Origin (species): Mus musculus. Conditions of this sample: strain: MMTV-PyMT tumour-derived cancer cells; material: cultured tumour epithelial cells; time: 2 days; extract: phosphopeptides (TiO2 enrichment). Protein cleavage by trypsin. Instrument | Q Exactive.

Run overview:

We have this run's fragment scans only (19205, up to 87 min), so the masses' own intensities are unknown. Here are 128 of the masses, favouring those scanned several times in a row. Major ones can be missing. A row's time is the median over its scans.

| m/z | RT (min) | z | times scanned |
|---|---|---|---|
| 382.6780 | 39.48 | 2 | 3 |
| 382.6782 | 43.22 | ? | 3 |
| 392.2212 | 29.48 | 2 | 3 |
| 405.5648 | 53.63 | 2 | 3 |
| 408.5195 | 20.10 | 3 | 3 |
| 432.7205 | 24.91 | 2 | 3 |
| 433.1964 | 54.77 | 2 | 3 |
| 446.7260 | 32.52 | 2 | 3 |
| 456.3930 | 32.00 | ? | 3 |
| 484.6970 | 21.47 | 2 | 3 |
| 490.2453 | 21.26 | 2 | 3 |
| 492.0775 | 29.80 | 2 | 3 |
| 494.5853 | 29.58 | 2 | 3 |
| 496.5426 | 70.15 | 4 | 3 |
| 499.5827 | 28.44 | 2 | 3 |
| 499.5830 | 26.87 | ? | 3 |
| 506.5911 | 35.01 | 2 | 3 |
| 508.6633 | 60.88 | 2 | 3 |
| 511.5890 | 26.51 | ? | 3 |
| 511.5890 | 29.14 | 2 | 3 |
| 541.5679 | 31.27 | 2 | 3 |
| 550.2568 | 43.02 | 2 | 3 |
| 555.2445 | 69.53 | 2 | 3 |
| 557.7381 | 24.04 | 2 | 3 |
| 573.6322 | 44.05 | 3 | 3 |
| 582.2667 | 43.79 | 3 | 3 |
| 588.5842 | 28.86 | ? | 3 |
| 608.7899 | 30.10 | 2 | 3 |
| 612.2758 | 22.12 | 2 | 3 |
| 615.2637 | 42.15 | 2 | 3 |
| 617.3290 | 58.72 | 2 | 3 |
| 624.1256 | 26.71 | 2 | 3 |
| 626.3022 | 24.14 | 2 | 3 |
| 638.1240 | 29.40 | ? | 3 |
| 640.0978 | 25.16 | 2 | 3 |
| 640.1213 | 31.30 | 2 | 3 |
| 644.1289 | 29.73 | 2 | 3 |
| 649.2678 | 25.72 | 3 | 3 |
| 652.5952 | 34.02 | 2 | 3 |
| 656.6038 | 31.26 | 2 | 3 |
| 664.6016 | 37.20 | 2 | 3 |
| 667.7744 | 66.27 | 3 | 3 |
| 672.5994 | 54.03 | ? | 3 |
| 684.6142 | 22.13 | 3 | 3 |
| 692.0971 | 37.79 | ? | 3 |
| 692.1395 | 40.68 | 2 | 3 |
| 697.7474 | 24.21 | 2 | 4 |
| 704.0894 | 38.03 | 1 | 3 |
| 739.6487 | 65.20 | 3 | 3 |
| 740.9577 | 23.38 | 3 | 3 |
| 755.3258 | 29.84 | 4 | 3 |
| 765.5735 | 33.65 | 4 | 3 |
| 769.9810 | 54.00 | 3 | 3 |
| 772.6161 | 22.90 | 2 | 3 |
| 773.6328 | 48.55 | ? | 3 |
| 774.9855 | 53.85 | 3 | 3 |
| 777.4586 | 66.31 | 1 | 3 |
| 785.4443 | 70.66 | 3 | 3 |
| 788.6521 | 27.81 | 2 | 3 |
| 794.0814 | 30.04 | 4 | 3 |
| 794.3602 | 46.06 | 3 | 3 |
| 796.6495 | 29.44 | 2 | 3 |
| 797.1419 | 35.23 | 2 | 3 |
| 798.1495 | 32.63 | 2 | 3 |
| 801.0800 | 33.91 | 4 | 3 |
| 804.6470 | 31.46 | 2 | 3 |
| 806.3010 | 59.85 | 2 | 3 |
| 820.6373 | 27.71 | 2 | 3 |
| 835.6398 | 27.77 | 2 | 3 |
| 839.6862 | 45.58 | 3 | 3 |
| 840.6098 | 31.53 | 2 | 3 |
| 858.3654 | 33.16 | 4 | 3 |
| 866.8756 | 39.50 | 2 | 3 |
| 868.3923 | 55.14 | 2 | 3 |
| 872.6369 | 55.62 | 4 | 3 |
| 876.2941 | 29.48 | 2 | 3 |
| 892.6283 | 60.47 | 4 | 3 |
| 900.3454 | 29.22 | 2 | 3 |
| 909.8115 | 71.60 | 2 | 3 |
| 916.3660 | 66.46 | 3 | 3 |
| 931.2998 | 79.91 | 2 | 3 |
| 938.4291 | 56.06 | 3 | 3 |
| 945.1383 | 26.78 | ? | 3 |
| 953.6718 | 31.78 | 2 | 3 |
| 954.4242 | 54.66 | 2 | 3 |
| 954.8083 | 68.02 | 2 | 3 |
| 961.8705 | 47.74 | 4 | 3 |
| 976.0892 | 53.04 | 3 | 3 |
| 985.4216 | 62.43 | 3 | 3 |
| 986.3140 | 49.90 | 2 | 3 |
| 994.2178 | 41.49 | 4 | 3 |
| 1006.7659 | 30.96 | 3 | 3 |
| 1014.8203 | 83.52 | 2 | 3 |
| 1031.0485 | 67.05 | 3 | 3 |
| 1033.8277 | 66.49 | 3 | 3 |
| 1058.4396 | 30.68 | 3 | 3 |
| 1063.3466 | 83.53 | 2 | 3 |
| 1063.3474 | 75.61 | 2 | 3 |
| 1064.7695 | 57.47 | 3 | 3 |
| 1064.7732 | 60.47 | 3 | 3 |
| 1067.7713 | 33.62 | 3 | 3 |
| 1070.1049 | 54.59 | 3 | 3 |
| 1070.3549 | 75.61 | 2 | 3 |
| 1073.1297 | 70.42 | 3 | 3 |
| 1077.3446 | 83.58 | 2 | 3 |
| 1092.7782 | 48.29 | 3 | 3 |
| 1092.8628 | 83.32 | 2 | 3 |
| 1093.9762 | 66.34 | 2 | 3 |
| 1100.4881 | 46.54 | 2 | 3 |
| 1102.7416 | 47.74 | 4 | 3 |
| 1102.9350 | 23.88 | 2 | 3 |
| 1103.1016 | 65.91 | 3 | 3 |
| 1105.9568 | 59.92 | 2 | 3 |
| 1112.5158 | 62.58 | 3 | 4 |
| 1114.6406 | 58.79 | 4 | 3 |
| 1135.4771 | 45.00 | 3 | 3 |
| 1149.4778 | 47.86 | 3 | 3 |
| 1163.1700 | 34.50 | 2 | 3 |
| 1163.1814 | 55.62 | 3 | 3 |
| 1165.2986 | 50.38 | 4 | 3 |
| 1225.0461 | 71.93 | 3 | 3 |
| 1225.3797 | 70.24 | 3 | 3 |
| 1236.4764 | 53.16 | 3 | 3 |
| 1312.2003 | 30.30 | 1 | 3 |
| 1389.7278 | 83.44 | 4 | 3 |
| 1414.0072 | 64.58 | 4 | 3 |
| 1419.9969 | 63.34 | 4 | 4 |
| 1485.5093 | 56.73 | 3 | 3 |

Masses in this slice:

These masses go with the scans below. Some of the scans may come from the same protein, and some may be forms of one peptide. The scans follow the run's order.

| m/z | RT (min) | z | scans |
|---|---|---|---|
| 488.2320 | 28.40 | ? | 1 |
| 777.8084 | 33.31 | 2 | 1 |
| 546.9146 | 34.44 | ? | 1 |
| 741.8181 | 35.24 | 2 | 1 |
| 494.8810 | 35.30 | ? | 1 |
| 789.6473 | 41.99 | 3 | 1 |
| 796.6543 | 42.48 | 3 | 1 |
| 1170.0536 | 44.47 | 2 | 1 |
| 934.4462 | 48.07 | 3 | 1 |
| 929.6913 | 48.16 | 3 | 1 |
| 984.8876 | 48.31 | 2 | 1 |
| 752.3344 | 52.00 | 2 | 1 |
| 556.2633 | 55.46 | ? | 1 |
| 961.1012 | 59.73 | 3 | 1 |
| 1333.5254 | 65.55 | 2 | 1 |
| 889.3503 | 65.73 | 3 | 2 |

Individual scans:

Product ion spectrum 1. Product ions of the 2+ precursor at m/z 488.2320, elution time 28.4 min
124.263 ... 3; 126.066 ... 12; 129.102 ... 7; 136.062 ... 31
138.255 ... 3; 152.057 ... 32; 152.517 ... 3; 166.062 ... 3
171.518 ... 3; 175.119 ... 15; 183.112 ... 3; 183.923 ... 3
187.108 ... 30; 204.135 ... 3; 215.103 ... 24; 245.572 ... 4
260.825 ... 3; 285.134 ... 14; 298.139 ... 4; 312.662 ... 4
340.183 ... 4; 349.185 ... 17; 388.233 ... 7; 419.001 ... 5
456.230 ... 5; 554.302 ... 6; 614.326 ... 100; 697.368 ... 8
Plausible peptides: {"DVM[+15.9949]PEVNR": 0.50, "something else": 0.50}
Source protein: Glucose-6-phosphate isomerase (Gpi, P06745), if the peptide is right
Assignments:
124.263 ... 3 <?>; 126.066 ... 12 <?>; 129.102 ... 7 <?>; 136.062 ... 31 <?>
138.255 ... 3 <?>; 152.057 ... 32 <?>; 152.517 ... 3 <?>; 166.062 ... 3 <?>
171.518 ... 3 <?>; 175.119 ... 15 <y1>; 183.112 ... 3 <?>; 183.923 ... 3 <?>
187.108 ... 30 <a2>; 204.135 ... 3 <?>; 215.103 ... 24 <b2>; 245.572 ... 4 <?>
260.825 ... 3 <?>; 285.134 ... 14 <?>; 298.139 ... 4 <b3-CH4SO>; 312.662 ... 4 <?>
340.183 ... 4 <?>; 349.185 ... 17 <?>; 388.233 ... 7 <y3>; 419.001 ... 5 <?>
456.230 ... 5 <precursor-CH4SO++>; 554.302 ... 6 <?>; 614.326 ... 100 <y5>; 697.368 ... 8 <?>

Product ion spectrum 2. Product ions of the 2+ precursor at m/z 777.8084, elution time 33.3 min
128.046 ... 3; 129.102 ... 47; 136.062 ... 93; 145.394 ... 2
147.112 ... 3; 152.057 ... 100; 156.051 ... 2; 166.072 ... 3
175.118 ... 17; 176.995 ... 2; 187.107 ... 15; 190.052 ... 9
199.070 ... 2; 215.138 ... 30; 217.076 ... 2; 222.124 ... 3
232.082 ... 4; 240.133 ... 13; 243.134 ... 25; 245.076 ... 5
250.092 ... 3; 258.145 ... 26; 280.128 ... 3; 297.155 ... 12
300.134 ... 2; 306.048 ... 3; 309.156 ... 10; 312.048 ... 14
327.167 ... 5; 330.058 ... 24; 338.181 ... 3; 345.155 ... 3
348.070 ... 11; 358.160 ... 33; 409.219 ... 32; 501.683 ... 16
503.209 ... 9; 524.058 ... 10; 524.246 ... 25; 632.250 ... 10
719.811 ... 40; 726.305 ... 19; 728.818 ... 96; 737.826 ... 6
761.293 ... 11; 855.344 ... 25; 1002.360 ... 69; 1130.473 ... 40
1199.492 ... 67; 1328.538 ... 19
Plausible peptides: {"KES[+79.9663]FQESDDAYR": 0.99}
Source protein: Terminal uridylyltransferase 7 (Tut7, Q5BLK4)
Assignments:
128.046 ... 3 <?>; 129.102 ... 47 <?>; 136.062 ... 93 <?>; 145.394 ... 2 <?>
147.112 ... 3 <?>; 152.057 ... 100 <?>; 156.051 ... 2 <?>; 166.072 ... 3 <?>
175.118 ... 17 <y1>; 176.995 ... 2 <?>; 187.107 ... 15 <?>; 190.052 ... 9 <?>
199.070 ... 2 <?>; 215.138 ... 30 <?>; 217.076 ... 2 <?>; 222.124 ... 3 <?>
232.082 ... 4 <?>; 240.133 ... 13 <b2-H2O>; 243.134 ... 25 <?>; 245.076 ... 5 <?>
250.092 ... 3 <?>; 258.145 ... 26 <b2>; 280.128 ... 3 <?>; 297.155 ... 12 <?>
300.134 ... 2 <?>; 306.048 ... 3 <?>; 309.156 ... 10 <?>; 312.048 ... 14 <?>
327.167 ... 5 <b3-H3PO4>; 330.058 ... 24 <?>; 338.181 ... 3 <y2>; 345.155 ... 3 <?>
348.070 ... 11 <?>; 358.160 ... 33 <?>; 409.219 ... 32 <y3>; 501.683 ... 16 <?>
503.209 ... 9 <?>; 524.058 ... 10 <?>; 524.246 ... 25 <y4>; 632.250 ... 10 <?>
719.811 ... 40 <?>; 726.305 ... 19 <y6>; 728.818 ... 96 <precursor-H3PO4++>; 737.826 ... 6 <?>
761.293 ... 11 <?>; 855.344 ... 25 <y7>; 1002.360 ... 69 <?>; 1130.473 ... 40 <y9>
1199.492 ... 67 <y10-H3PO4>; 1328.538 ... 19 <y11-H3PO4>

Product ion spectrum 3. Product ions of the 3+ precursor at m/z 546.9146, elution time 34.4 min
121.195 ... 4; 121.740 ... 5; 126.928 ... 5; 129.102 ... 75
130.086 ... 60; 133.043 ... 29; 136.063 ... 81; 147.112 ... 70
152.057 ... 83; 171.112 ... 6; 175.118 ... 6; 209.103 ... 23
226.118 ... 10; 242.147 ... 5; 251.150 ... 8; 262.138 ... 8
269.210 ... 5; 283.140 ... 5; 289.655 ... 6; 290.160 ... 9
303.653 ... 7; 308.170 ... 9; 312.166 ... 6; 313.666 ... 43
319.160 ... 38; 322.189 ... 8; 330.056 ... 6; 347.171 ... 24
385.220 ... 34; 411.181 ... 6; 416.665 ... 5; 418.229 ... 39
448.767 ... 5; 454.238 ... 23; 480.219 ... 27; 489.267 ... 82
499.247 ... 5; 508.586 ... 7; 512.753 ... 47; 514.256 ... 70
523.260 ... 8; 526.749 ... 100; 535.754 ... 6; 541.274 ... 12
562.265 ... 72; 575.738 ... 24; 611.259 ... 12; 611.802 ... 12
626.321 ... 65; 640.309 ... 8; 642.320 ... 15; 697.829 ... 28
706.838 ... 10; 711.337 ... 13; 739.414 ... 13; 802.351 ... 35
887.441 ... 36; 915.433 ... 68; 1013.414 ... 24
Plausible peptides: {"RLDS[+79.9663]STC[+57.0215]LHAVGDK": 0.55, "RLDSS[+79.9663]TC[+57.0215]LHAVGDK": 0.30, "RLDSST[+79.9663]C[+57.0215]LHAVGDK": 0.15}
The peaks do not settle the modification site.
Source protein: Glutamine--fructose-6-phosphate aminotransferase [isomerizing] 2 (Gfpt2, Q9Z2Z9)
Assignments for the first candidate:
121.195 ... 4 <?>; 121.740 ... 5 <?>; 126.928 ... 5 <?>; 129.102 ... 75 <y1-H2O>
130.086 ... 60 <y1-NH3>; 133.043 ... 29 <imm(C(cam))>; 136.063 ... 81 <?>; 147.112 ... 70 <y1>
152.057 ... 83 <?>; 171.112 ... 6 <internal AV>; 175.118 ... 6 <?>; 209.103 ... 23 <internal HA>
226.118 ... 10 <?>; 242.147 ... 5 <?>; 251.150 ... 8 <internal LH>; 262.138 ... 8 <y2>
269.210 ... 5 <?>; 283.140 ... 5 <?>; 289.655 ... 6 <?>; 290.160 ... 9 <?>
303.653 ... 7 <?>; 308.170 ... 9 <internal HAV>; 312.166 ... 6 <?>; 313.666 ... 43 <y6++>
319.160 ... 38 <y3>; 322.189 ... 8 <internal LHA>; 330.056 ... 6 <?>; 347.171 ... 24 <?>
385.220 ... 34 <b3>; 411.181 ... 6 <internal C[+57.0215]LH>; 416.665 ... 5 <?>; 418.229 ... 39 <y4>
448.767 ... 5 <?>; 454.238 ... 23 <b4-H3PO4>; 480.219 ... 27 <?>; 489.267 ... 82 <y5>
499.247 ... 5 <?>; 508.586 ... 7 <?>; 512.753 ... 47 <?>; 514.256 ... 70 <precursor-H3PO4+++>
523.260 ... 8 <?>; 526.749 ... 100 <b9-H3PO4++>; 535.754 ... 6 <y10-NH3++>; 541.274 ... 12 <b5-H3PO4>
562.265 ... 72 <b10-H3PO4++>; 575.738 ... 24 <b9++>; 611.259 ... 12 <b10++>; 611.802 ... 12 <b11-H3PO4++>
626.321 ... 65 <y6>; 640.309 ... 8 <b12-H3PO4++>; 642.320 ... 15 <b6-H3PO4>; 697.829 ... 28 <b13-H3PO4++>
706.838 ... 10 <?>; 711.337 ... 13 <?>; 739.414 ... 13 <y7>; 802.351 ... 35 <b7-H3PO4>
887.441 ... 36 <?>; 915.433 ... 68 <b8-H3PO4>; 1013.414 ... 24 <b8>

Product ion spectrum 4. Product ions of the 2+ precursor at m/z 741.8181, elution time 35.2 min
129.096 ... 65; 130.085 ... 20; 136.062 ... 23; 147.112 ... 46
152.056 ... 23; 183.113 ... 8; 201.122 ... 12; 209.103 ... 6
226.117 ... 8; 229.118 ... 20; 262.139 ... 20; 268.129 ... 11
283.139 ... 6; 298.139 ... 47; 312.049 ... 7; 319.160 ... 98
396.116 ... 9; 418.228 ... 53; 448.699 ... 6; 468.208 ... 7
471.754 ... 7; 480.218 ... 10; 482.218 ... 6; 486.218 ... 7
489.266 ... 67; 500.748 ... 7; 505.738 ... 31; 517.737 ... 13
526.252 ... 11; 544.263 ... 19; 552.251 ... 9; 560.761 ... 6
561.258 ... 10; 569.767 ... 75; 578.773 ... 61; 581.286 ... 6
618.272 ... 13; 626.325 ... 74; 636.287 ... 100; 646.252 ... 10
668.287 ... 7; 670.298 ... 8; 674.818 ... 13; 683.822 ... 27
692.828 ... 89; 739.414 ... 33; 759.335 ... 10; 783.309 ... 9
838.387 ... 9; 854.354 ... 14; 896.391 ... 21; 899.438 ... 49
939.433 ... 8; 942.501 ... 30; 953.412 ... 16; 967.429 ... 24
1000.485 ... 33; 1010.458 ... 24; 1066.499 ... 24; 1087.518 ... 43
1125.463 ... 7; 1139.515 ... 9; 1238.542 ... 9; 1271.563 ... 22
Plausible peptides: {"LDS[+79.9663]STC[+57.0215]LHAVGDK": 0.99}
Source protein: Glutamine--fructose-6-phosphate aminotransferase [isomerizing] 2 (Gfpt2, Q9Z2Z9)
Assignments:
129.096 ... 65 <?>; 130.085 ... 20 <y1-NH3>; 136.062 ... 23 <?>; 147.112 ... 46 <y1>
152.056 ... 23 <?>; 183.113 ... 8 <?>; 201.122 ... 12 <a2>; 209.103 ... 6 <internal HA>
226.117 ... 8 <?>; 229.118 ... 20 <b2>; 262.139 ... 20 <y2>; 268.129 ... 11 <?>
283.139 ... 6 <?>; 298.139 ... 47 <b3-H3PO4>; 312.049 ... 7 <?>; 319.160 ... 98 <y3>
396.116 ... 9 <b3>; 418.228 ... 53 <y4>; 448.699 ... 6 <b8-H3PO4++>; 468.208 ... 7 <?>
471.754 ... 7 <?>; 480.218 ... 10 <?>; 482.218 ... 6 <internal C[+57.0215]LHA>; 486.218 ... 7 <b5-H3PO4>
489.266 ... 67 <y5>; 500.748 ... 7 <y9++>; 505.738 ... 31 <?>; 517.737 ... 13 <?>
526.252 ... 11 <?>; 544.263 ... 19 <y10++>; 552.251 ... 9 <?>; 560.761 ... 6 <?>
561.258 ... 10 <?>; 569.767 ... 75 <?>; 578.773 ... 61 <y11-H3PO4++>; 581.286 ... 6 <?>
618.272 ... 13 <?>; 626.325 ... 74 <y6>; 636.287 ... 100 <y12-H3PO4++>; 646.252 ... 10 <b6-H3PO4>
668.287 ... 7 <?>; 670.298 ... 8 <?>; 674.818 ... 13 <?>; 683.822 ... 27 <?>
692.828 ... 89 <precursor-H3PO4++>; 739.414 ... 33 <y7>; 759.335 ... 10 <b7-H3PO4>; 783.309 ... 9 <?>
838.387 ... 9 <?>; 854.354 ... 14 <?>; 896.391 ... 21 <b8-H3PO4>; 899.438 ... 49 <y8>
939.433 ... 8 <?>; 942.501 ... 30 <?>; 953.412 ... 16 <?>; 967.429 ... 24 <b9-H3PO4>
1000.485 ... 33 <y9>; 1010.458 ... 24 <?>; 1066.499 ... 24 <b10-H3PO4>; 1087.518 ... 43 <y10>
1125.463 ... 7 <?>; 1139.515 ... 9 <?>; 1238.542 ... 9 <b12-H3PO4>; 1271.563 ... 22 <y12-H3PO4>

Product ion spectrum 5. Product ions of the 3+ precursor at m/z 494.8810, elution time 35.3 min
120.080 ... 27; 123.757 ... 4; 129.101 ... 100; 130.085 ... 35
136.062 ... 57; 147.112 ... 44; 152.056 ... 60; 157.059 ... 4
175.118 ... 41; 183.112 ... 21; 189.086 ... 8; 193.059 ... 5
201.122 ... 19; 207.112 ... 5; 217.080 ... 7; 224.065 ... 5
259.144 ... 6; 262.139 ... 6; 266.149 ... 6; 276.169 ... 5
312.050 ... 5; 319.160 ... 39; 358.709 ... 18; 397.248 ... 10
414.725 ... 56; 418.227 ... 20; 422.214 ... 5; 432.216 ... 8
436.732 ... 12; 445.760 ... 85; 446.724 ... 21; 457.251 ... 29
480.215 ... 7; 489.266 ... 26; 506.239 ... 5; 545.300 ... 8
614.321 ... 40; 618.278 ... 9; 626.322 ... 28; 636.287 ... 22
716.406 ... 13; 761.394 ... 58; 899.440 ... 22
Same neutral mass as scan 4, in a different charge state and at about the same time. The peaks in common include scan 4's y1, y2, y3, y4, y5, y6 and y8.
Plausible peptides: {"LDS[+79.9663]STC[+57.0215]LHAVGDK": 0.65, "LDSS[+79.9663]TC[+57.0215]LHAVGDK": 0.30}
The peaks do not settle the modification site.
Source protein: Glutamine--fructose-6-phosphate aminotransferase [isomerizing] 2 (Gfpt2, Q9Z2Z9)
Assignments for the first candidate:
120.080 ... 27 <?>; 123.757 ... 4 <?>; 129.101 ... 100 <y1-H2O>; 130.085 ... 35 <y1-NH3>
136.062 ... 57 <?>; 147.112 ... 44 <y1>; 152.056 ... 60 <?>; 157.059 ... 4 <?>
175.118 ... 41 <?>; 183.112 ... 21 <?>; 189.086 ... 8 <?>; 193.059 ... 5 <?>
201.122 ... 19 <a2>; 207.112 ... 5 <?>; 217.080 ... 7 <?>; 224.065 ... 5 <?>
259.144 ... 6 <?>; 262.139 ... 6 <y2>; 266.149 ... 6 <?>; 276.169 ... 5 <?>
312.050 ... 5 <?>; 319.160 ... 39 <y3>; 358.709 ... 18 <?>; 397.248 ... 10 <?>
414.725 ... 56 <?>; 418.227 ... 20 <y4>; 422.214 ... 5 <?>; 432.216 ... 8 <?>
436.732 ... 12 <?>; 445.760 ... 85 <?>; 446.724 ... 21 <?>; 457.251 ... 29 <?>
480.215 ... 7 <?>; 489.266 ... 26 <y5>; 506.239 ... 5 <?>; 545.300 ... 8 <?>
614.321 ... 40 <?>; 618.278 ... 9 <?>; 626.322 ... 28 <y6>; 636.287 ... 22 <y12-H3PO4++>
716.406 ... 13 <?>; 761.394 ... 58 <?>; 899.440 ... 22 <y8>

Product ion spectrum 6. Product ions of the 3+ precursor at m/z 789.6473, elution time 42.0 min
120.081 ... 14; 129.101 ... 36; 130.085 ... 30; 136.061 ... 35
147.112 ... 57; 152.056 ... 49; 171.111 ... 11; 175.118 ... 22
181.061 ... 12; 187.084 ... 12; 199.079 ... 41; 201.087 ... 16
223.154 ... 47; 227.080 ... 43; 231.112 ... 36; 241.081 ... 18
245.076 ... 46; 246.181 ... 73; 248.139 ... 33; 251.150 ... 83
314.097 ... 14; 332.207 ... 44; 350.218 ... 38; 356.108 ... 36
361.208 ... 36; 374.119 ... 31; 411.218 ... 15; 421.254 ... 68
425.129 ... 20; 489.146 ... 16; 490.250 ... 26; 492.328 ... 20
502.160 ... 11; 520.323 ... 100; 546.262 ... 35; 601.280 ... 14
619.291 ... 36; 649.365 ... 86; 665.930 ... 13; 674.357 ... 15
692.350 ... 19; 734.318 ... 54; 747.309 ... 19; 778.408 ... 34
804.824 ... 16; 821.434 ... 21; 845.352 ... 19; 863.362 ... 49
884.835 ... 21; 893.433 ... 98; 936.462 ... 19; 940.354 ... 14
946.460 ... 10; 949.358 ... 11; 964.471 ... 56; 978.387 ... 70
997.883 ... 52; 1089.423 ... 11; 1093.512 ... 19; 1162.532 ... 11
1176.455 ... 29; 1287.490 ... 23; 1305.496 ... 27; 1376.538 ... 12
Plausible peptides: not identified

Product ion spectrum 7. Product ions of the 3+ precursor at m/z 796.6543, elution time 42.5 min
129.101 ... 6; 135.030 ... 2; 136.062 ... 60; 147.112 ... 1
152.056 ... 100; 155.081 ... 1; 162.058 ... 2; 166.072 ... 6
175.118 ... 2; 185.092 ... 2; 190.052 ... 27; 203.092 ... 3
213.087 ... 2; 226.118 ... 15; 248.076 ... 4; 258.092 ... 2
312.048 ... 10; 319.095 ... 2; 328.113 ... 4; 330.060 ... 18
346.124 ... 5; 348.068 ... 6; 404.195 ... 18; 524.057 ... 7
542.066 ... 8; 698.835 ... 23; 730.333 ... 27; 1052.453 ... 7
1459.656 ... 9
Plausible peptides: {"[+42.0106]-M[+15.9949]ETDAPQPGLAS[+79.9663]PDSPHDPC[+57.0215]K": 0.75, "[+42.0106]-M[+15.9949]ETDAPQPGLASPDS[+79.9663]PHDPC[+57.0215]K": 0.15}
The peaks do not settle the modification site.
Source protein: RNA-binding protein Musashi homolog 1 (Msi1, Q61474)
Assignments for the first candidate:
129.101 ... 6 <y1-H2O>; 135.030 ... 2 <?>; 136.062 ... 60 <?>; 147.112 ... 1 <y1>
152.056 ... 100 <?>; 155.081 ... 1 <?>; 162.058 ... 2 <a1>; 166.072 ... 6 <?>
175.118 ... 2 <?>; 185.092 ... 2 <?>; 190.052 ... 27 <b1>; 203.092 ... 3 <?>
213.087 ... 2 <?>; 226.118 ... 15 <?>; 248.076 ... 4 <?>; 258.092 ... 2 <?>
312.048 ... 10 <?>; 319.095 ... 2 <b2>; 328.113 ... 4 <internal ETD-H2O>; 330.060 ... 18 <?>
346.124 ... 5 <internal ETD>; 348.068 ... 6 <?>; 404.195 ... 18 <y3>; 524.057 ... 7 <?>
542.066 ... 8 <?>; 698.835 ... 23 <?>; 730.333 ... 27 <y14-H3PO4++>; 1052.453 ... 7 <?>
1459.656 ... 9 <y14-H3PO4>

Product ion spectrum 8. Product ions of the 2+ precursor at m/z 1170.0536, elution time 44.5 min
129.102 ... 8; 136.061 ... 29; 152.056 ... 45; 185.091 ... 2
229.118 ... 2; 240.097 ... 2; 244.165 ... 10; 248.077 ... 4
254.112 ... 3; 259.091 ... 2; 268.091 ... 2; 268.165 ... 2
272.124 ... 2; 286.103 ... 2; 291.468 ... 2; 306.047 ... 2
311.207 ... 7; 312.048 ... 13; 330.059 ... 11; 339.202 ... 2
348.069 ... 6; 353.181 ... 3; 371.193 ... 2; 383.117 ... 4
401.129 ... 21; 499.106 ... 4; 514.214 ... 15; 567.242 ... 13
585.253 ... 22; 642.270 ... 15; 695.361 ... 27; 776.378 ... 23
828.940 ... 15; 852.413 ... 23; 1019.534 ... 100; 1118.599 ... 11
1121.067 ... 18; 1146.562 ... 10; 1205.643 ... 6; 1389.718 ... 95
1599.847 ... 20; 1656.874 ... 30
Plausible peptides: {"S[+79.9663]SEDLAGPLPSSVPSSTTSSKPK": 0.70, "SS[+79.9663]EDLAGPLPSSVPSSTTSSKPK": 0.20}
The peaks do not settle the modification site.
Source protein: SH2B adapter protein 1 (Sh2b1, Q91ZM2)
Assignments for the first candidate:
129.102 ... 8 <y1-H2O>; 136.061 ... 29 <?>; 152.056 ... 45 <?>; 185.091 ... 2 <internal PS>
229.118 ... 2 <internal DL>; 240.097 ... 2 <?>; 244.165 ... 10 <y2>; 248.077 ... 4 <?>
254.112 ... 3 <internal PSS-H2O>; 259.091 ... 2 <?>; 268.091 ... 2 <?>; 268.165 ... 2 <internal GPL>
272.124 ... 2 <internal PSS>; 286.103 ... 2 <b3-H3PO4>; 291.468 ... 2 <?>; 306.047 ... 2 <?>
311.207 ... 7 <?>; 312.048 ... 13 <?>; 330.059 ... 11 <?>; 339.202 ... 2 <internal LAGP>
348.069 ... 6 <?>; 353.181 ... 3 <?>; 371.193 ... 2 <internal PSSV>; 383.117 ... 4 <?>
401.129 ... 21 <b4-H3PO4>; 499.106 ... 4 <b4>; 514.214 ... 15 <b5-H3PO4>; 567.242 ... 13 <?>
585.253 ... 22 <b6-H3PO4>; 642.270 ... 15 <b7-H3PO4>; 695.361 ... 27 <y14++>; 776.378 ... 23 <?>
828.940 ... 15 <y17++>; 852.413 ... 23 <b9-H3PO4>; 1019.534 ... 100 <y10>; 1118.599 ... 11 <y11>
1121.067 ... 18 <precursor-H3PO4++>; 1146.562 ... 10 <?>; 1205.643 ... 6 <y12>; 1389.718 ... 95 <y14>
1599.847 ... 20 <y16>; 1656.874 ... 30 <y17>

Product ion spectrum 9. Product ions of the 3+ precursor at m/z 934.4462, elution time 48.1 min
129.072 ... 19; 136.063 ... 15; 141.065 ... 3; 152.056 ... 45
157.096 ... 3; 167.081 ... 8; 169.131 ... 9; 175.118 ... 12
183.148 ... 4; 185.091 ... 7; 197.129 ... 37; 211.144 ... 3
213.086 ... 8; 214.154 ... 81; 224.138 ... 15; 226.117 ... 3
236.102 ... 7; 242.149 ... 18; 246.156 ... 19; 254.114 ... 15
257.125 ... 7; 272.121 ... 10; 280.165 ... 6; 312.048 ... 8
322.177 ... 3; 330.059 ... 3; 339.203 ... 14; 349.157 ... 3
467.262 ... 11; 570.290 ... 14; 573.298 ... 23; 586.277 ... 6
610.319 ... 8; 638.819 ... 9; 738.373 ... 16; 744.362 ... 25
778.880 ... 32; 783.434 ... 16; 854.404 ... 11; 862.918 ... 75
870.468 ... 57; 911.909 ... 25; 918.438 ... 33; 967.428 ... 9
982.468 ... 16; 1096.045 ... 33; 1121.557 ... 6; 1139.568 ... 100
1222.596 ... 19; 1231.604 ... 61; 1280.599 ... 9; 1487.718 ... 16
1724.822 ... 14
Plausible peptides: {"QIPSSPLQQPAS[+79.9663]PNHPGDSPLPTEAR": 0.99}
Source protein: Supervillin (Svil, Q8K4L3)
Assignments:
129.072 ... 19 <?>; 136.063 ... 15 <?>; 141.065 ... 3 <?>; 152.056 ... 45 <?>
157.096 ... 3 <internal PS-CO>; 167.081 ... 8 <internal PS-H2O>; 169.131 ... 9 <?>; 175.118 ... 12 <y1>
183.148 ... 4 <internal IP-CO>; 185.091 ... 7 <internal PS>; 197.129 ... 37 <?>; 211.144 ... 3 <internal IP>
213.086 ... 8 <?>; 214.154 ... 81 <a2>; 224.138 ... 15 <b2-H2O>; 226.117 ... 3 <internal QP>
236.102 ... 7 <?>; 242.149 ... 18 <b2>; 246.156 ... 19 <y2>; 254.114 ... 15 <?>
257.125 ... 7 <internal QQ>; 272.121 ... 10 <?>; 280.165 ... 6 <?>; 312.048 ... 8 <?>
322.177 ... 3 <b3-NH3>; 330.059 ... 3 <?>; 339.203 ... 14 <b3>; 349.157 ... 3 <?>
467.262 ... 11 <internal PLQQ>; 570.290 ... 14 <y11++>; 573.298 ... 23 <y5>; 586.277 ... 6 <?>
610.319 ... 8 <b6>; 638.819 ... 9 <y12++>; 738.373 ... 16 <?>; 744.362 ... 25 <y14++>
778.880 ... 32 <y15-H3PO4++>; 783.434 ... 16 <y7>; 854.404 ... 11 <?>; 862.918 ... 75 <y17-H3PO4++>
870.468 ... 57 <y8>; 911.909 ... 25 <y17++>; 918.438 ... 33 <?>; 967.428 ... 9 <y18-NH3++>
982.468 ... 16 <?>; 1096.045 ... 33 <y21-H3PO4++>; 1121.557 ... 6 <y11-H2O>; 1139.568 ... 100 <y11>
1222.596 ... 19 <?>; 1231.604 ... 61 <y24-H3PO4++>; 1280.599 ... 9 <y24++>; 1487.718 ... 16 <y14>
1724.822 ... 14 <y17-H3PO4>

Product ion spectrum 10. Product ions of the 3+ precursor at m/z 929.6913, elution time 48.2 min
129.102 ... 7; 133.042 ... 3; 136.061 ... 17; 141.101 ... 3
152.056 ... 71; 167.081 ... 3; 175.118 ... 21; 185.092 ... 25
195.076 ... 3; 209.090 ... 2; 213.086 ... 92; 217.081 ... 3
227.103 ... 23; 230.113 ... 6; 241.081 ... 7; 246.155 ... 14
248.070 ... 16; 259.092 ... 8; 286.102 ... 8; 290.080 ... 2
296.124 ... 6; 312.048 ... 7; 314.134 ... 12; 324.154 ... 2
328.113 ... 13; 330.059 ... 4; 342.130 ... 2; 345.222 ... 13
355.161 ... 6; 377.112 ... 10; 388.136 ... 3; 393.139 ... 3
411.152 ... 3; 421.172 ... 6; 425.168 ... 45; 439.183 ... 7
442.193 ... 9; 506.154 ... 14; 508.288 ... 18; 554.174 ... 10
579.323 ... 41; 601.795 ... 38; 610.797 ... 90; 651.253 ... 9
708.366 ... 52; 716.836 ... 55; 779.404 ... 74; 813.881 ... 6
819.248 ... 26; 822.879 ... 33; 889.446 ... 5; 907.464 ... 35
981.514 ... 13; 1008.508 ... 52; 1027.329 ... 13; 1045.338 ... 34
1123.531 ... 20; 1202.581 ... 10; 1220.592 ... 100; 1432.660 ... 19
Plausible peptides: {"SC[+57.0215]EEES[+79.9663]DPEPDPDPDTQAEAYVAR": 0.99}
Source protein: F-box/WD repeat-containing protein 9 (Fbxw9, F8VPX2)
Assignments:
129.102 ... 7 <?>; 133.042 ... 3 <imm(C(cam))>; 136.061 ... 17 <?>; 141.101 ... 3 <?>
152.056 ... 71 <?>; 167.081 ... 3 <?>; 175.118 ... 21 <y1>; 185.092 ... 25 <internal DP-CO>
195.076 ... 3 <?>; 209.090 ... 2 <internal PE-H2O>; 213.086 ... 92 <internal DP>; 217.081 ... 3 <internal DT>
227.103 ... 23 <internal PE>; 230.113 ... 6 <internal TQ>; 241.081 ... 7 <internal EE-H2O>; 246.155 ... 14 <y2>
248.070 ... 16 <b2>; 259.092 ... 8 <internal EE>; 286.102 ... 8 <?>; 290.080 ... 2 <internal C[+57.0215]E>
296.124 ... 6 <internal PDT-H2O>; 312.048 ... 7 <?>; 314.134 ... 12 <internal PDT>; 324.154 ... 2 <internal PEP>
328.113 ... 13 <internal DPD>; 330.059 ... 4 <?>; 342.130 ... 2 <internal DPE>; 345.222 ... 13 <y3>
355.161 ... 6 <?>; 377.112 ... 10 <b3>; 388.136 ... 3 <internal EEE>; 393.139 ... 3 <?>
411.152 ... 3 <?>; 421.172 ... 6 <?>; 425.168 ... 45 <internal PDPD>; 439.183 ... 7 <internal DPEP>
442.193 ... 9 <internal PDTQ>; 506.154 ... 14 <b4>; 508.288 ... 18 <y4>; 554.174 ... 10 <?>
579.323 ... 41 <y5>; 601.795 ... 38 <y11-H2O++>; 610.797 ... 90 <y11++>; 651.253 ... 9 <?>
708.366 ... 52 <y6>; 716.836 ... 55 <y13++>; 779.404 ... 74 <y7>; 813.881 ... 6 <y15-H2O++>
819.248 ... 26 <b7-H3PO4>; 822.879 ... 33 <y15++>; 889.446 ... 5 <y8-H2O>; 907.464 ... 35 <y8>
981.514 ... 13 <?>; 1008.508 ... 52 <y9>; 1027.329 ... 13 <?>; 1045.338 ... 34 <b9-H3PO4>
1123.531 ... 20 <y10>; 1202.581 ... 10 <y11-H2O>; 1220.592 ... 100 <y11>; 1432.660 ... 19 <y13>

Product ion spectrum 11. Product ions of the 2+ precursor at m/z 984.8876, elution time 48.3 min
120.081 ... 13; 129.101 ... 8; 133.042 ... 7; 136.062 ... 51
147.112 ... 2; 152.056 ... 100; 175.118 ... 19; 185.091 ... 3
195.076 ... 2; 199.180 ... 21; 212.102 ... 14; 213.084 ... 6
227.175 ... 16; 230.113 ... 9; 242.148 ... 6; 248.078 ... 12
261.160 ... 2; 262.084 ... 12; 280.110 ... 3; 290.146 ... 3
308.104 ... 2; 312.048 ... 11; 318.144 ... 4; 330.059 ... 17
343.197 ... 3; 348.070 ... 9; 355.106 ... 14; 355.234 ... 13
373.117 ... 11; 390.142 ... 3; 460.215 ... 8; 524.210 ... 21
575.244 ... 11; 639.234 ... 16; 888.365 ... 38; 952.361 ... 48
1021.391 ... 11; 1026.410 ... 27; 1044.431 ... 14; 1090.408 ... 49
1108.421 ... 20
Plausible peptides: {"LLQTC[+57.0215]FSS[+79.9663]PTDDSM[+15.9949]DR": 0.90, "LLQTC[+57.0215]FS[+79.9663]SPTDDSM[+15.9949]DR": 0.05}
The peaks do not settle the modification site.
Source protein: Hsp70-binding protein 1 (Hspbp1, Q99P31)
Assignments for the first candidate:
120.081 ... 13 <imm(F)>; 129.101 ... 8 <?>; 133.042 ... 7 <imm(C(cam))>; 136.062 ... 51 <?>
147.112 ... 2 <?>; 152.056 ... 100 <?>; 175.118 ... 19 <y1>; 185.091 ... 3 <?>
195.076 ... 2 <?>; 199.180 ... 21 <a2>; 212.102 ... 14 <?>; 213.084 ... 6 <?>
227.175 ... 16 <b2>; 230.113 ... 9 <?>; 242.148 ... 6 <?>; 248.078 ... 12 <?>
261.160 ... 2 <?>; 262.084 ... 12 <?>; 280.110 ... 3 <?>; 290.146 ... 3 <y2>
308.104 ... 2 <?>; 312.048 ... 11 <?>; 318.144 ... 4 <?>; 330.059 ... 17 <?>
343.197 ... 3 <internal LQT>; 348.070 ... 9 <?>; 355.106 ... 14 <?>; 355.234 ... 13 <b3>
373.117 ... 11 <?>; 390.142 ... 3 <internal QTC[+57.0215]>; 460.215 ... 8 <y4-CH4SO>; 524.210 ... 21 <y4>
575.244 ... 11 <?>; 639.234 ... 16 <y5>; 888.365 ... 38 <y8-CH4SO>; 952.361 ... 48 <y8>
1021.391 ... 11 <y9-H3PO4>; 1026.410 ... 27 <?>; 1044.431 ... 14 <?>; 1090.408 ... 49 <?>
1108.421 ... 20 <y10-H3PO4>

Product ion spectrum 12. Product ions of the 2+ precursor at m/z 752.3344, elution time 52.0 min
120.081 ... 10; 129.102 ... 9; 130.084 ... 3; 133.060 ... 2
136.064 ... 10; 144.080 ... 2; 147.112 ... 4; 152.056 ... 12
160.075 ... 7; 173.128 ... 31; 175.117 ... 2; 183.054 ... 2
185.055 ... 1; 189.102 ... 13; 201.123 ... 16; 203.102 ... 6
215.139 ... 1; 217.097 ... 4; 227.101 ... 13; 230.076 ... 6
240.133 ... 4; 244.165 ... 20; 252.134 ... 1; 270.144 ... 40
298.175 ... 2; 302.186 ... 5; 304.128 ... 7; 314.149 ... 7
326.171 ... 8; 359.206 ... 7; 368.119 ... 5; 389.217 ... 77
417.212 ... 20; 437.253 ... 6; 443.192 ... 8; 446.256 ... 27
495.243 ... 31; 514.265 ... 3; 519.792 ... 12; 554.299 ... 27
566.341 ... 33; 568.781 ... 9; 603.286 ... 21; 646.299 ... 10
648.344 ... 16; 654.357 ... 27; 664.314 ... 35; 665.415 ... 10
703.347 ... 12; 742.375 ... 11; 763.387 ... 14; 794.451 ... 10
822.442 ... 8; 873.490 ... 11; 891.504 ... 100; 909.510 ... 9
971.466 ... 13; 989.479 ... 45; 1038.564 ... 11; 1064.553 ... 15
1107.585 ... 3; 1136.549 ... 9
Plausible peptides: {"SIS[+79.9663]FPEVPRS[+79.9663]PK": 0.99}
Source protein: Supervillin (Svil, Q8K4L3)
Assignments:
120.081 ... 10 <imm(F)>; 129.102 ... 9 <y1-H2O>; 130.084 ... 3 <y1-NH3>; 133.060 ... 2 <?>
136.064 ... 10 <?>; 144.080 ... 2 <?>; 147.112 ... 4 <y1>; 152.056 ... 12 <?>
160.075 ... 7 <?>; 173.128 ... 31 <a2>; 175.117 ... 2 <?>; 183.054 ... 2 <?>
185.055 ... 1 <?>; 189.102 ... 13 <?>; 201.123 ... 16 <b2>; 203.102 ... 6 <?>
215.139 ... 1 <?>; 217.097 ... 4 <?>; 227.101 ... 13 <internal PE>; 230.076 ... 6 <?>
240.133 ... 4 <?>; 244.165 ... 20 <y2>; 252.134 ... 1 <?>; 270.144 ... 40 <b3-H3PO4>
298.175 ... 2 <?>; 302.186 ... 5 <?>; 304.128 ... 7 <?>; 314.149 ... 7 <?>
326.171 ... 8 <internal PEV>; 359.206 ... 7 <?>; 368.119 ... 5 <b3>; 389.217 ... 77 <?>
417.212 ... 20 <b4-H3PO4>; 437.253 ... 6 <?>; 443.192 ... 8 <?>; 446.256 ... 27 <y8-H3PO4++>
495.243 ... 31 <y8++>; 514.265 ... 3 <b5-H3PO4>; 519.792 ... 12 <y9-H3PO4++>; 554.299 ... 27 <?>
566.341 ... 33 <y5-H3PO4>; 568.781 ... 9 <y9++>; 603.286 ... 21 <y10-H3PO4++>; 646.299 ... 10 <y5-H2O>
648.344 ... 16 <?>; 654.357 ... 27 <?>; 664.314 ... 35 <y5>; 665.415 ... 10 <y6-H3PO4>
703.347 ... 12 <precursor-H3PO4++>; 742.375 ... 11 <b7-H3PO4>; 763.387 ... 14 <y6>; 794.451 ... 10 <y7-H3PO4>
822.442 ... 8 <?>; 873.490 ... 11 <?>; 891.504 ... 100 <y8-H3PO4>; 909.510 ... 9 <?>
971.466 ... 13 <y8-H2O>; 989.479 ... 45 <y8>; 1038.564 ... 11 <y9-H3PO4>; 1064.553 ... 15 <?>
1107.585 ... 3 <?>; 1136.549 ... 9 <y9>

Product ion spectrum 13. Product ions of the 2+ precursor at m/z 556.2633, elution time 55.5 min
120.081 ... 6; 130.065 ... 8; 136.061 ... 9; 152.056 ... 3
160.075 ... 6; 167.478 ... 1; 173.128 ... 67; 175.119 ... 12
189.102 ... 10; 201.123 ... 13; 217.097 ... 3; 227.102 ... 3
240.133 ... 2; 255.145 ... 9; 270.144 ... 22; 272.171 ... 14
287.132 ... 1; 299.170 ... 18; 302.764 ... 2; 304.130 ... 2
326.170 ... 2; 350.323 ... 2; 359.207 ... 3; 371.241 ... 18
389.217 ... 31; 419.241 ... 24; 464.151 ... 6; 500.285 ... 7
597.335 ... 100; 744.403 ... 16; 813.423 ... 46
Relative to scan 12, this peptide measures about 392.14 Da lighter. Shared peaks include scan 12's b2. Shifted by that mass, divided by the ion's charge: scan 12's y5 to 272.171 (y2 here), y6 to 371.241 (y3 here), y8 to 597.335 (y5 here), y8++ to 299.170 (y5++ here), y9 to 744.403 (y6 here).
Plausible peptides: {"SIS[+79.9663]FPEVPR": 0.99}
Source protein: Supervillin (Svil, Q8K4L3)
Assignments:
120.081 ... 6 <imm(F)>; 130.065 ... 8 <?>; 136.061 ... 9 <?>; 152.056 ... 3 <?>
160.075 ... 6 <?>; 167.478 ... 1 <?>; 173.128 ... 67 <a2>; 175.119 ... 12 <y1>
189.102 ... 10 <?>; 201.123 ... 13 <b2>; 217.097 ... 3 <?>; 227.102 ... 3 <internal PE>
240.133 ... 2 <?>; 255.145 ... 9 <y2-NH3>; 270.144 ... 22 <b3-H3PO4>; 272.171 ... 14 <y2>
287.132 ... 1 <?>; 299.170 ... 18 <y5++>; 302.764 ... 2 <?>; 304.130 ... 2 <?>
326.170 ... 2 <internal PEV>; 350.323 ... 2 <?>; 359.207 ... 3 <?>; 371.241 ... 18 <y3>
389.217 ... 31 <?>; 419.241 ... 24 <?>; 464.151 ... 6 <?>; 500.285 ... 7 <y4>
597.335 ... 100 <y5>; 744.403 ... 16 <y6>; 813.423 ... 46 <y7-H3PO4>

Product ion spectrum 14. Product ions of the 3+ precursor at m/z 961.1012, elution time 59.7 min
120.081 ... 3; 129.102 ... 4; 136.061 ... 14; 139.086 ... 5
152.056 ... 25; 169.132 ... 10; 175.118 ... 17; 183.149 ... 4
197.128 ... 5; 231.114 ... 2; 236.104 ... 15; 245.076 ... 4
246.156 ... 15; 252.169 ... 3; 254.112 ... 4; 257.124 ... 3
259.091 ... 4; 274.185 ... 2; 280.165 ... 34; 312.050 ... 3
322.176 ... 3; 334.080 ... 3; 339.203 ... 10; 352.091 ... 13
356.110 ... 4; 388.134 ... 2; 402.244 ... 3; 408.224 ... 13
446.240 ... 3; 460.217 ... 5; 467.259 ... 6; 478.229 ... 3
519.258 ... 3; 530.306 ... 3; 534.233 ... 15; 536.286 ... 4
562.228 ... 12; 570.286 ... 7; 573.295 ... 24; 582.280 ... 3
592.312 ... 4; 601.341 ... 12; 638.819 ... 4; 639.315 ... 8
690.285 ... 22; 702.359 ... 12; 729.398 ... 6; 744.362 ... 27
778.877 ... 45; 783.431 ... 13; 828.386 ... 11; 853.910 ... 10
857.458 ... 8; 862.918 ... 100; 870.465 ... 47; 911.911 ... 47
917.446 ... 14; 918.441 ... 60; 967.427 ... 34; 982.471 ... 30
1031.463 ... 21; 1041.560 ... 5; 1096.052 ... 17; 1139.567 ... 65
Compared with scan 9, this peptide measures about 79.97 Da heavier. The peaks in common include that scan's y5, y7, y8, y11, y11++, y12++, y14++ and y17++. Moved by the same mass: that scan's b6 to 690.285.
Plausible peptides: {"QIPSS[+79.9663]PLQQPAS[+79.9663]PNHPGDSPLPTEAR": 0.55, "QIPS[+79.9663]SPLQQPAS[+79.9663]PNHPGDSPLPTEAR": 0.45}
The peaks do not settle the modification site.
Source protein: Supervillin (Svil, Q8K4L3)
Assignments for the first candidate:
120.081 ... 3 <?>; 129.102 ... 4 <?>; 136.061 ... 14 <?>; 139.086 ... 5 <?>
152.056 ... 25 <?>; 169.132 ... 10 <?>; 175.118 ... 17 <y1>; 183.149 ... 4 <?>
197.128 ... 5 <?>; 231.114 ... 2 <?>; 236.104 ... 15 <?>; 245.076 ... 4 <?>
246.156 ... 15 <y2>; 252.169 ... 3 <?>; 254.112 ... 4 <?>; 257.124 ... 3 <internal QQ>
259.091 ... 4 <?>; 274.185 ... 2 <?>; 280.165 ... 34 <?>; 312.050 ... 3 <?>
322.176 ... 3 <b3-NH3>; 334.080 ... 3 <internal PSS[+79.9663]-H2O>; 339.203 ... 10 <b3>; 352.091 ... 13 <internal PSS[+79.9663]>
356.110 ... 4 <?>; 388.134 ... 2 <?>; 402.244 ... 3 <?>; 408.224 ... 13 <b4-H2O>
446.240 ... 3 <?>; 460.217 ... 5 <?>; 467.259 ... 6 <internal PLQQ>; 478.229 ... 3 <?>
519.258 ... 3 <?>; 530.306 ... 3 <?>; 534.233 ... 15 <?>; 536.286 ... 4 <?>
562.228 ... 12 <internal PSS[+79.9663]PL>; 570.286 ... 7 <y11++>; 573.295 ... 24 <y5>; 582.280 ... 3 <?>
592.312 ... 4 <b6-H3PO4>; 601.341 ... 12 <?>; 638.819 ... 4 <y12++>; 639.315 ... 8 <?>
690.285 ... 22 <b6>; 702.359 ... 12 <?>; 729.398 ... 6 <?>; 744.362 ... 27 <y14++>
778.877 ... 45 <y15-H3PO4++>; 783.431 ... 13 <y7>; 828.386 ... 11 <?>; 853.910 ... 10 <?>
857.458 ... 8 <?>; 862.918 ... 100 <y17-H3PO4++>; 870.465 ... 47 <y8>; 911.911 ... 47 <y17++>
917.446 ... 14 <?>; 918.441 ... 60 <?>; 967.427 ... 34 <y18-NH3++>; 982.471 ... 30 <?>
1031.463 ... 21 <y19-NH3++>; 1041.560 ... 5 <?>; 1096.052 ... 17 <y21-H3PO4++>; 1139.567 ... 65 <y11>

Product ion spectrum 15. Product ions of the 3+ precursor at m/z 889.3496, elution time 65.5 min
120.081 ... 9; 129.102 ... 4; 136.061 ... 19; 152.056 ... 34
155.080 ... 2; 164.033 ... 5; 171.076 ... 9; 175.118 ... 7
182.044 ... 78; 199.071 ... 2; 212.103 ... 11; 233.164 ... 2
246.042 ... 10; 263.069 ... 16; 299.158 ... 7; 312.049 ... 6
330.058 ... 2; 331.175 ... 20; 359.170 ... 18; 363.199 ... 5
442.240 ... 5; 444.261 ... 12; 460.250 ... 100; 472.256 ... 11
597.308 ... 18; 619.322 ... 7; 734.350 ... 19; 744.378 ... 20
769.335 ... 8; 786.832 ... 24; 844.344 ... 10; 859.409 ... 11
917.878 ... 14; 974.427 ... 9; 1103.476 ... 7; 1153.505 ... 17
Plausible peptides: {"DM[+15.9949]PGGFLFDGLS[+79.9663]DDEDDFHPSTR": 0.99}
Source protein: Ubiquitin-like protein 7 (Ubl7, Q91W67)
Assignments:
120.081 ... 9 <imm(F)>; 129.102 ... 4 <?>; 136.061 ... 19 <?>; 152.056 ... 34 <?>
155.080 ... 2 <internal PG>; 164.033 ... 5 <?>; 171.076 ... 9 <?>; 175.118 ... 7 <y1>
182.044 ... 78 <?>; 199.071 ... 2 <b2-CH4SO>; 212.103 ... 11 <internal PGG>; 233.164 ... 2 <?>
246.042 ... 10 <?>; 263.069 ... 16 <b2>; 299.158 ... 7 <y5++>; 312.049 ... 6 <?>
330.058 ... 2 <?>; 331.175 ... 20 <?>; 359.170 ... 18 <internal PGGF>; 363.199 ... 5 <y3>
442.240 ... 5 <y4-H2O>; 444.261 ... 12 <?>; 460.250 ... 100 <y4>; 472.256 ... 11 <internal PGGFL>
597.308 ... 18 <y5>; 619.322 ... 7 <internal PGGFLF>; 734.350 ... 19 <?>; 744.378 ... 20 <y6>
769.335 ... 8 <?>; 786.832 ... 24 <y14-H3PO4++>; 844.344 ... 10 <y15-H3PO4++>; 859.409 ... 11 <y7>
917.878 ... 14 <y16-H3PO4++>; 974.427 ... 9 <y8>; 1103.476 ... 7 <y9>; 1153.505 ... 17 <y21-H3PO4++>

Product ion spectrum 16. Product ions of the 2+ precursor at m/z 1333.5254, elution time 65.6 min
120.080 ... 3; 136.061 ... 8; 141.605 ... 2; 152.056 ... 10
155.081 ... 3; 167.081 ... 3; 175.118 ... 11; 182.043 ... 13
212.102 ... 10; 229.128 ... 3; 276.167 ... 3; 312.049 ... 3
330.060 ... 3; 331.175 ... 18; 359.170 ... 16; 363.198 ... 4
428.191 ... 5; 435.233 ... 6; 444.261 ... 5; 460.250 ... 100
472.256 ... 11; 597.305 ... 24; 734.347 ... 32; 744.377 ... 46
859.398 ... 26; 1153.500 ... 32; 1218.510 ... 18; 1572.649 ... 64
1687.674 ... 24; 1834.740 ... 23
The same neutral mass as scan 15, at another charge and at about the same time. The peaks in common include scan 15's y1, y3, y4, y5, y6 and y7.
Plausible peptides: {"DM[+15.9949]PGGFLFDGLS[+79.9663]DDEDDFHPSTR": 0.99}
Source protein: Ubiquitin-like protein 7 (Ubl7, Q91W67)
Assignments:
120.080 ... 3 <imm(F)>; 136.061 ... 8 <?>; 141.605 ... 2 <?>; 152.056 ... 10 <?>
155.081 ... 3 <internal PG>; 167.081 ... 3 <?>; 175.118 ... 11 <y1>; 182.043 ... 13 <?>
212.102 ... 10 <internal PGG>; 229.128 ... 3 <?>; 276.167 ... 3 <y2>; 312.049 ... 3 <?>
330.060 ... 3 <?>; 331.175 ... 18 <?>; 359.170 ... 16 <internal PGGF>; 363.198 ... 4 <y3>
428.191 ... 5 <?>; 435.233 ... 6 <?>; 444.261 ... 5 <?>; 460.250 ... 100 <y4>
472.256 ... 11 <internal PGGFL>; 597.305 ... 24 <y5>; 734.347 ... 32 <?>; 744.377 ... 46 <y6>
859.398 ... 26 <y7>; 1153.500 ... 32 <y21-H3PO4++>; 1218.510 ... 18 <y10>; 1572.649 ... 64 <y14-H3PO4>
1687.674 ... 24 <y15-H3PO4>; 1834.740 ... 23 <y16-H3PO4>

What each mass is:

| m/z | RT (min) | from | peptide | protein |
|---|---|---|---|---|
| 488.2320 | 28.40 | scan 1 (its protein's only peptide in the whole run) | DVM[+15.9949]PEVNR (uncertain) | Gpi, if the peptide is right (rests on one peptide) |
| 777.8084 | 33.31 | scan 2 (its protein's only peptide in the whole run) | KES[+79.9663]FQESDDAYR | Tut7 (rests on one peptide) |
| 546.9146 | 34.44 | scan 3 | RLDS[+79.9663]STC[+57.0215]LHAVGDK (site uncertain) | Gfpt2 |
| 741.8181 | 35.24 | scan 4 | LDS[+79.9663]STC[+57.0215]LHAVGDK | Gfpt2 |
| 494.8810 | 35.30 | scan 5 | LDS[+79.9663]STC[+57.0215]LHAVGDK (site uncertain) | Gfpt2 |
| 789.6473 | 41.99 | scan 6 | unknown | - |
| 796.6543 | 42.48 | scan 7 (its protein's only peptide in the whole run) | [+42.0106]-M[+15.9949]ETDAPQPGLAS[+79.9663]PDSPHDPC[+57.0215]K (site uncertain) | Msi1 (rests on one peptide) |
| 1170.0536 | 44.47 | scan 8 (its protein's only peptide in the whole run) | S[+79.9663]SEDLAGPLPSSVPSSTTSSKPK (site uncertain) | Sh2b1 (rests on one peptide) |
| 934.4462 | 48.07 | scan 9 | QIPSSPLQQPAS[+79.9663]PNHPGDSPLPTEAR | Svil |
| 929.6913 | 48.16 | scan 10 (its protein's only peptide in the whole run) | SC[+57.0215]EEES[+79.9663]DPEPDPDPDTQAEAYVAR | Fbxw9 (rests on one peptide) |
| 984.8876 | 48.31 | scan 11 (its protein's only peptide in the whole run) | LLQTC[+57.0215]FSS[+79.9663]PTDDSM[+15.9949]DR (site uncertain) | Hspbp1 (rests on one peptide) |
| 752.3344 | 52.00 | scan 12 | SIS[+79.9663]FPEVPRS[+79.9663]PK | Svil |
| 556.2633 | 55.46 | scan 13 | SIS[+79.9663]FPEVPR | Svil |
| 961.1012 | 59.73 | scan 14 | QIPSS[+79.9663]PLQQPAS[+79.9663]PNHPGDSPLPTEAR (site uncertain) | Svil |
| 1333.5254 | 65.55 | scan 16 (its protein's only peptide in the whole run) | DM[+15.9949]PGGFLFDGLS[+79.9663]DDEDDFHPSTR | Ubl7 (rests on one peptide) |
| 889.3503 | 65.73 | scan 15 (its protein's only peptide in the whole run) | DM[+15.9949]PGGFLFDGLS[+79.9663]DDEDDFHPSTR | Ubl7 (rests on one peptide) |

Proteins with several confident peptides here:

- Scans 3, 4 and 5: 2 peptides of Glutamine--fructose-6-phosphate aminotransferase [isomerizing] 2 (Gfpt2, Q9Z2Z9). These scans cover residues 241-254 of its 682 residues.
- Scans 9, 12, 13 and 14: 3 peptides of Supervillin (Svil, Q8K4L3). These scans cover residues 218-255 of its 2170 residues.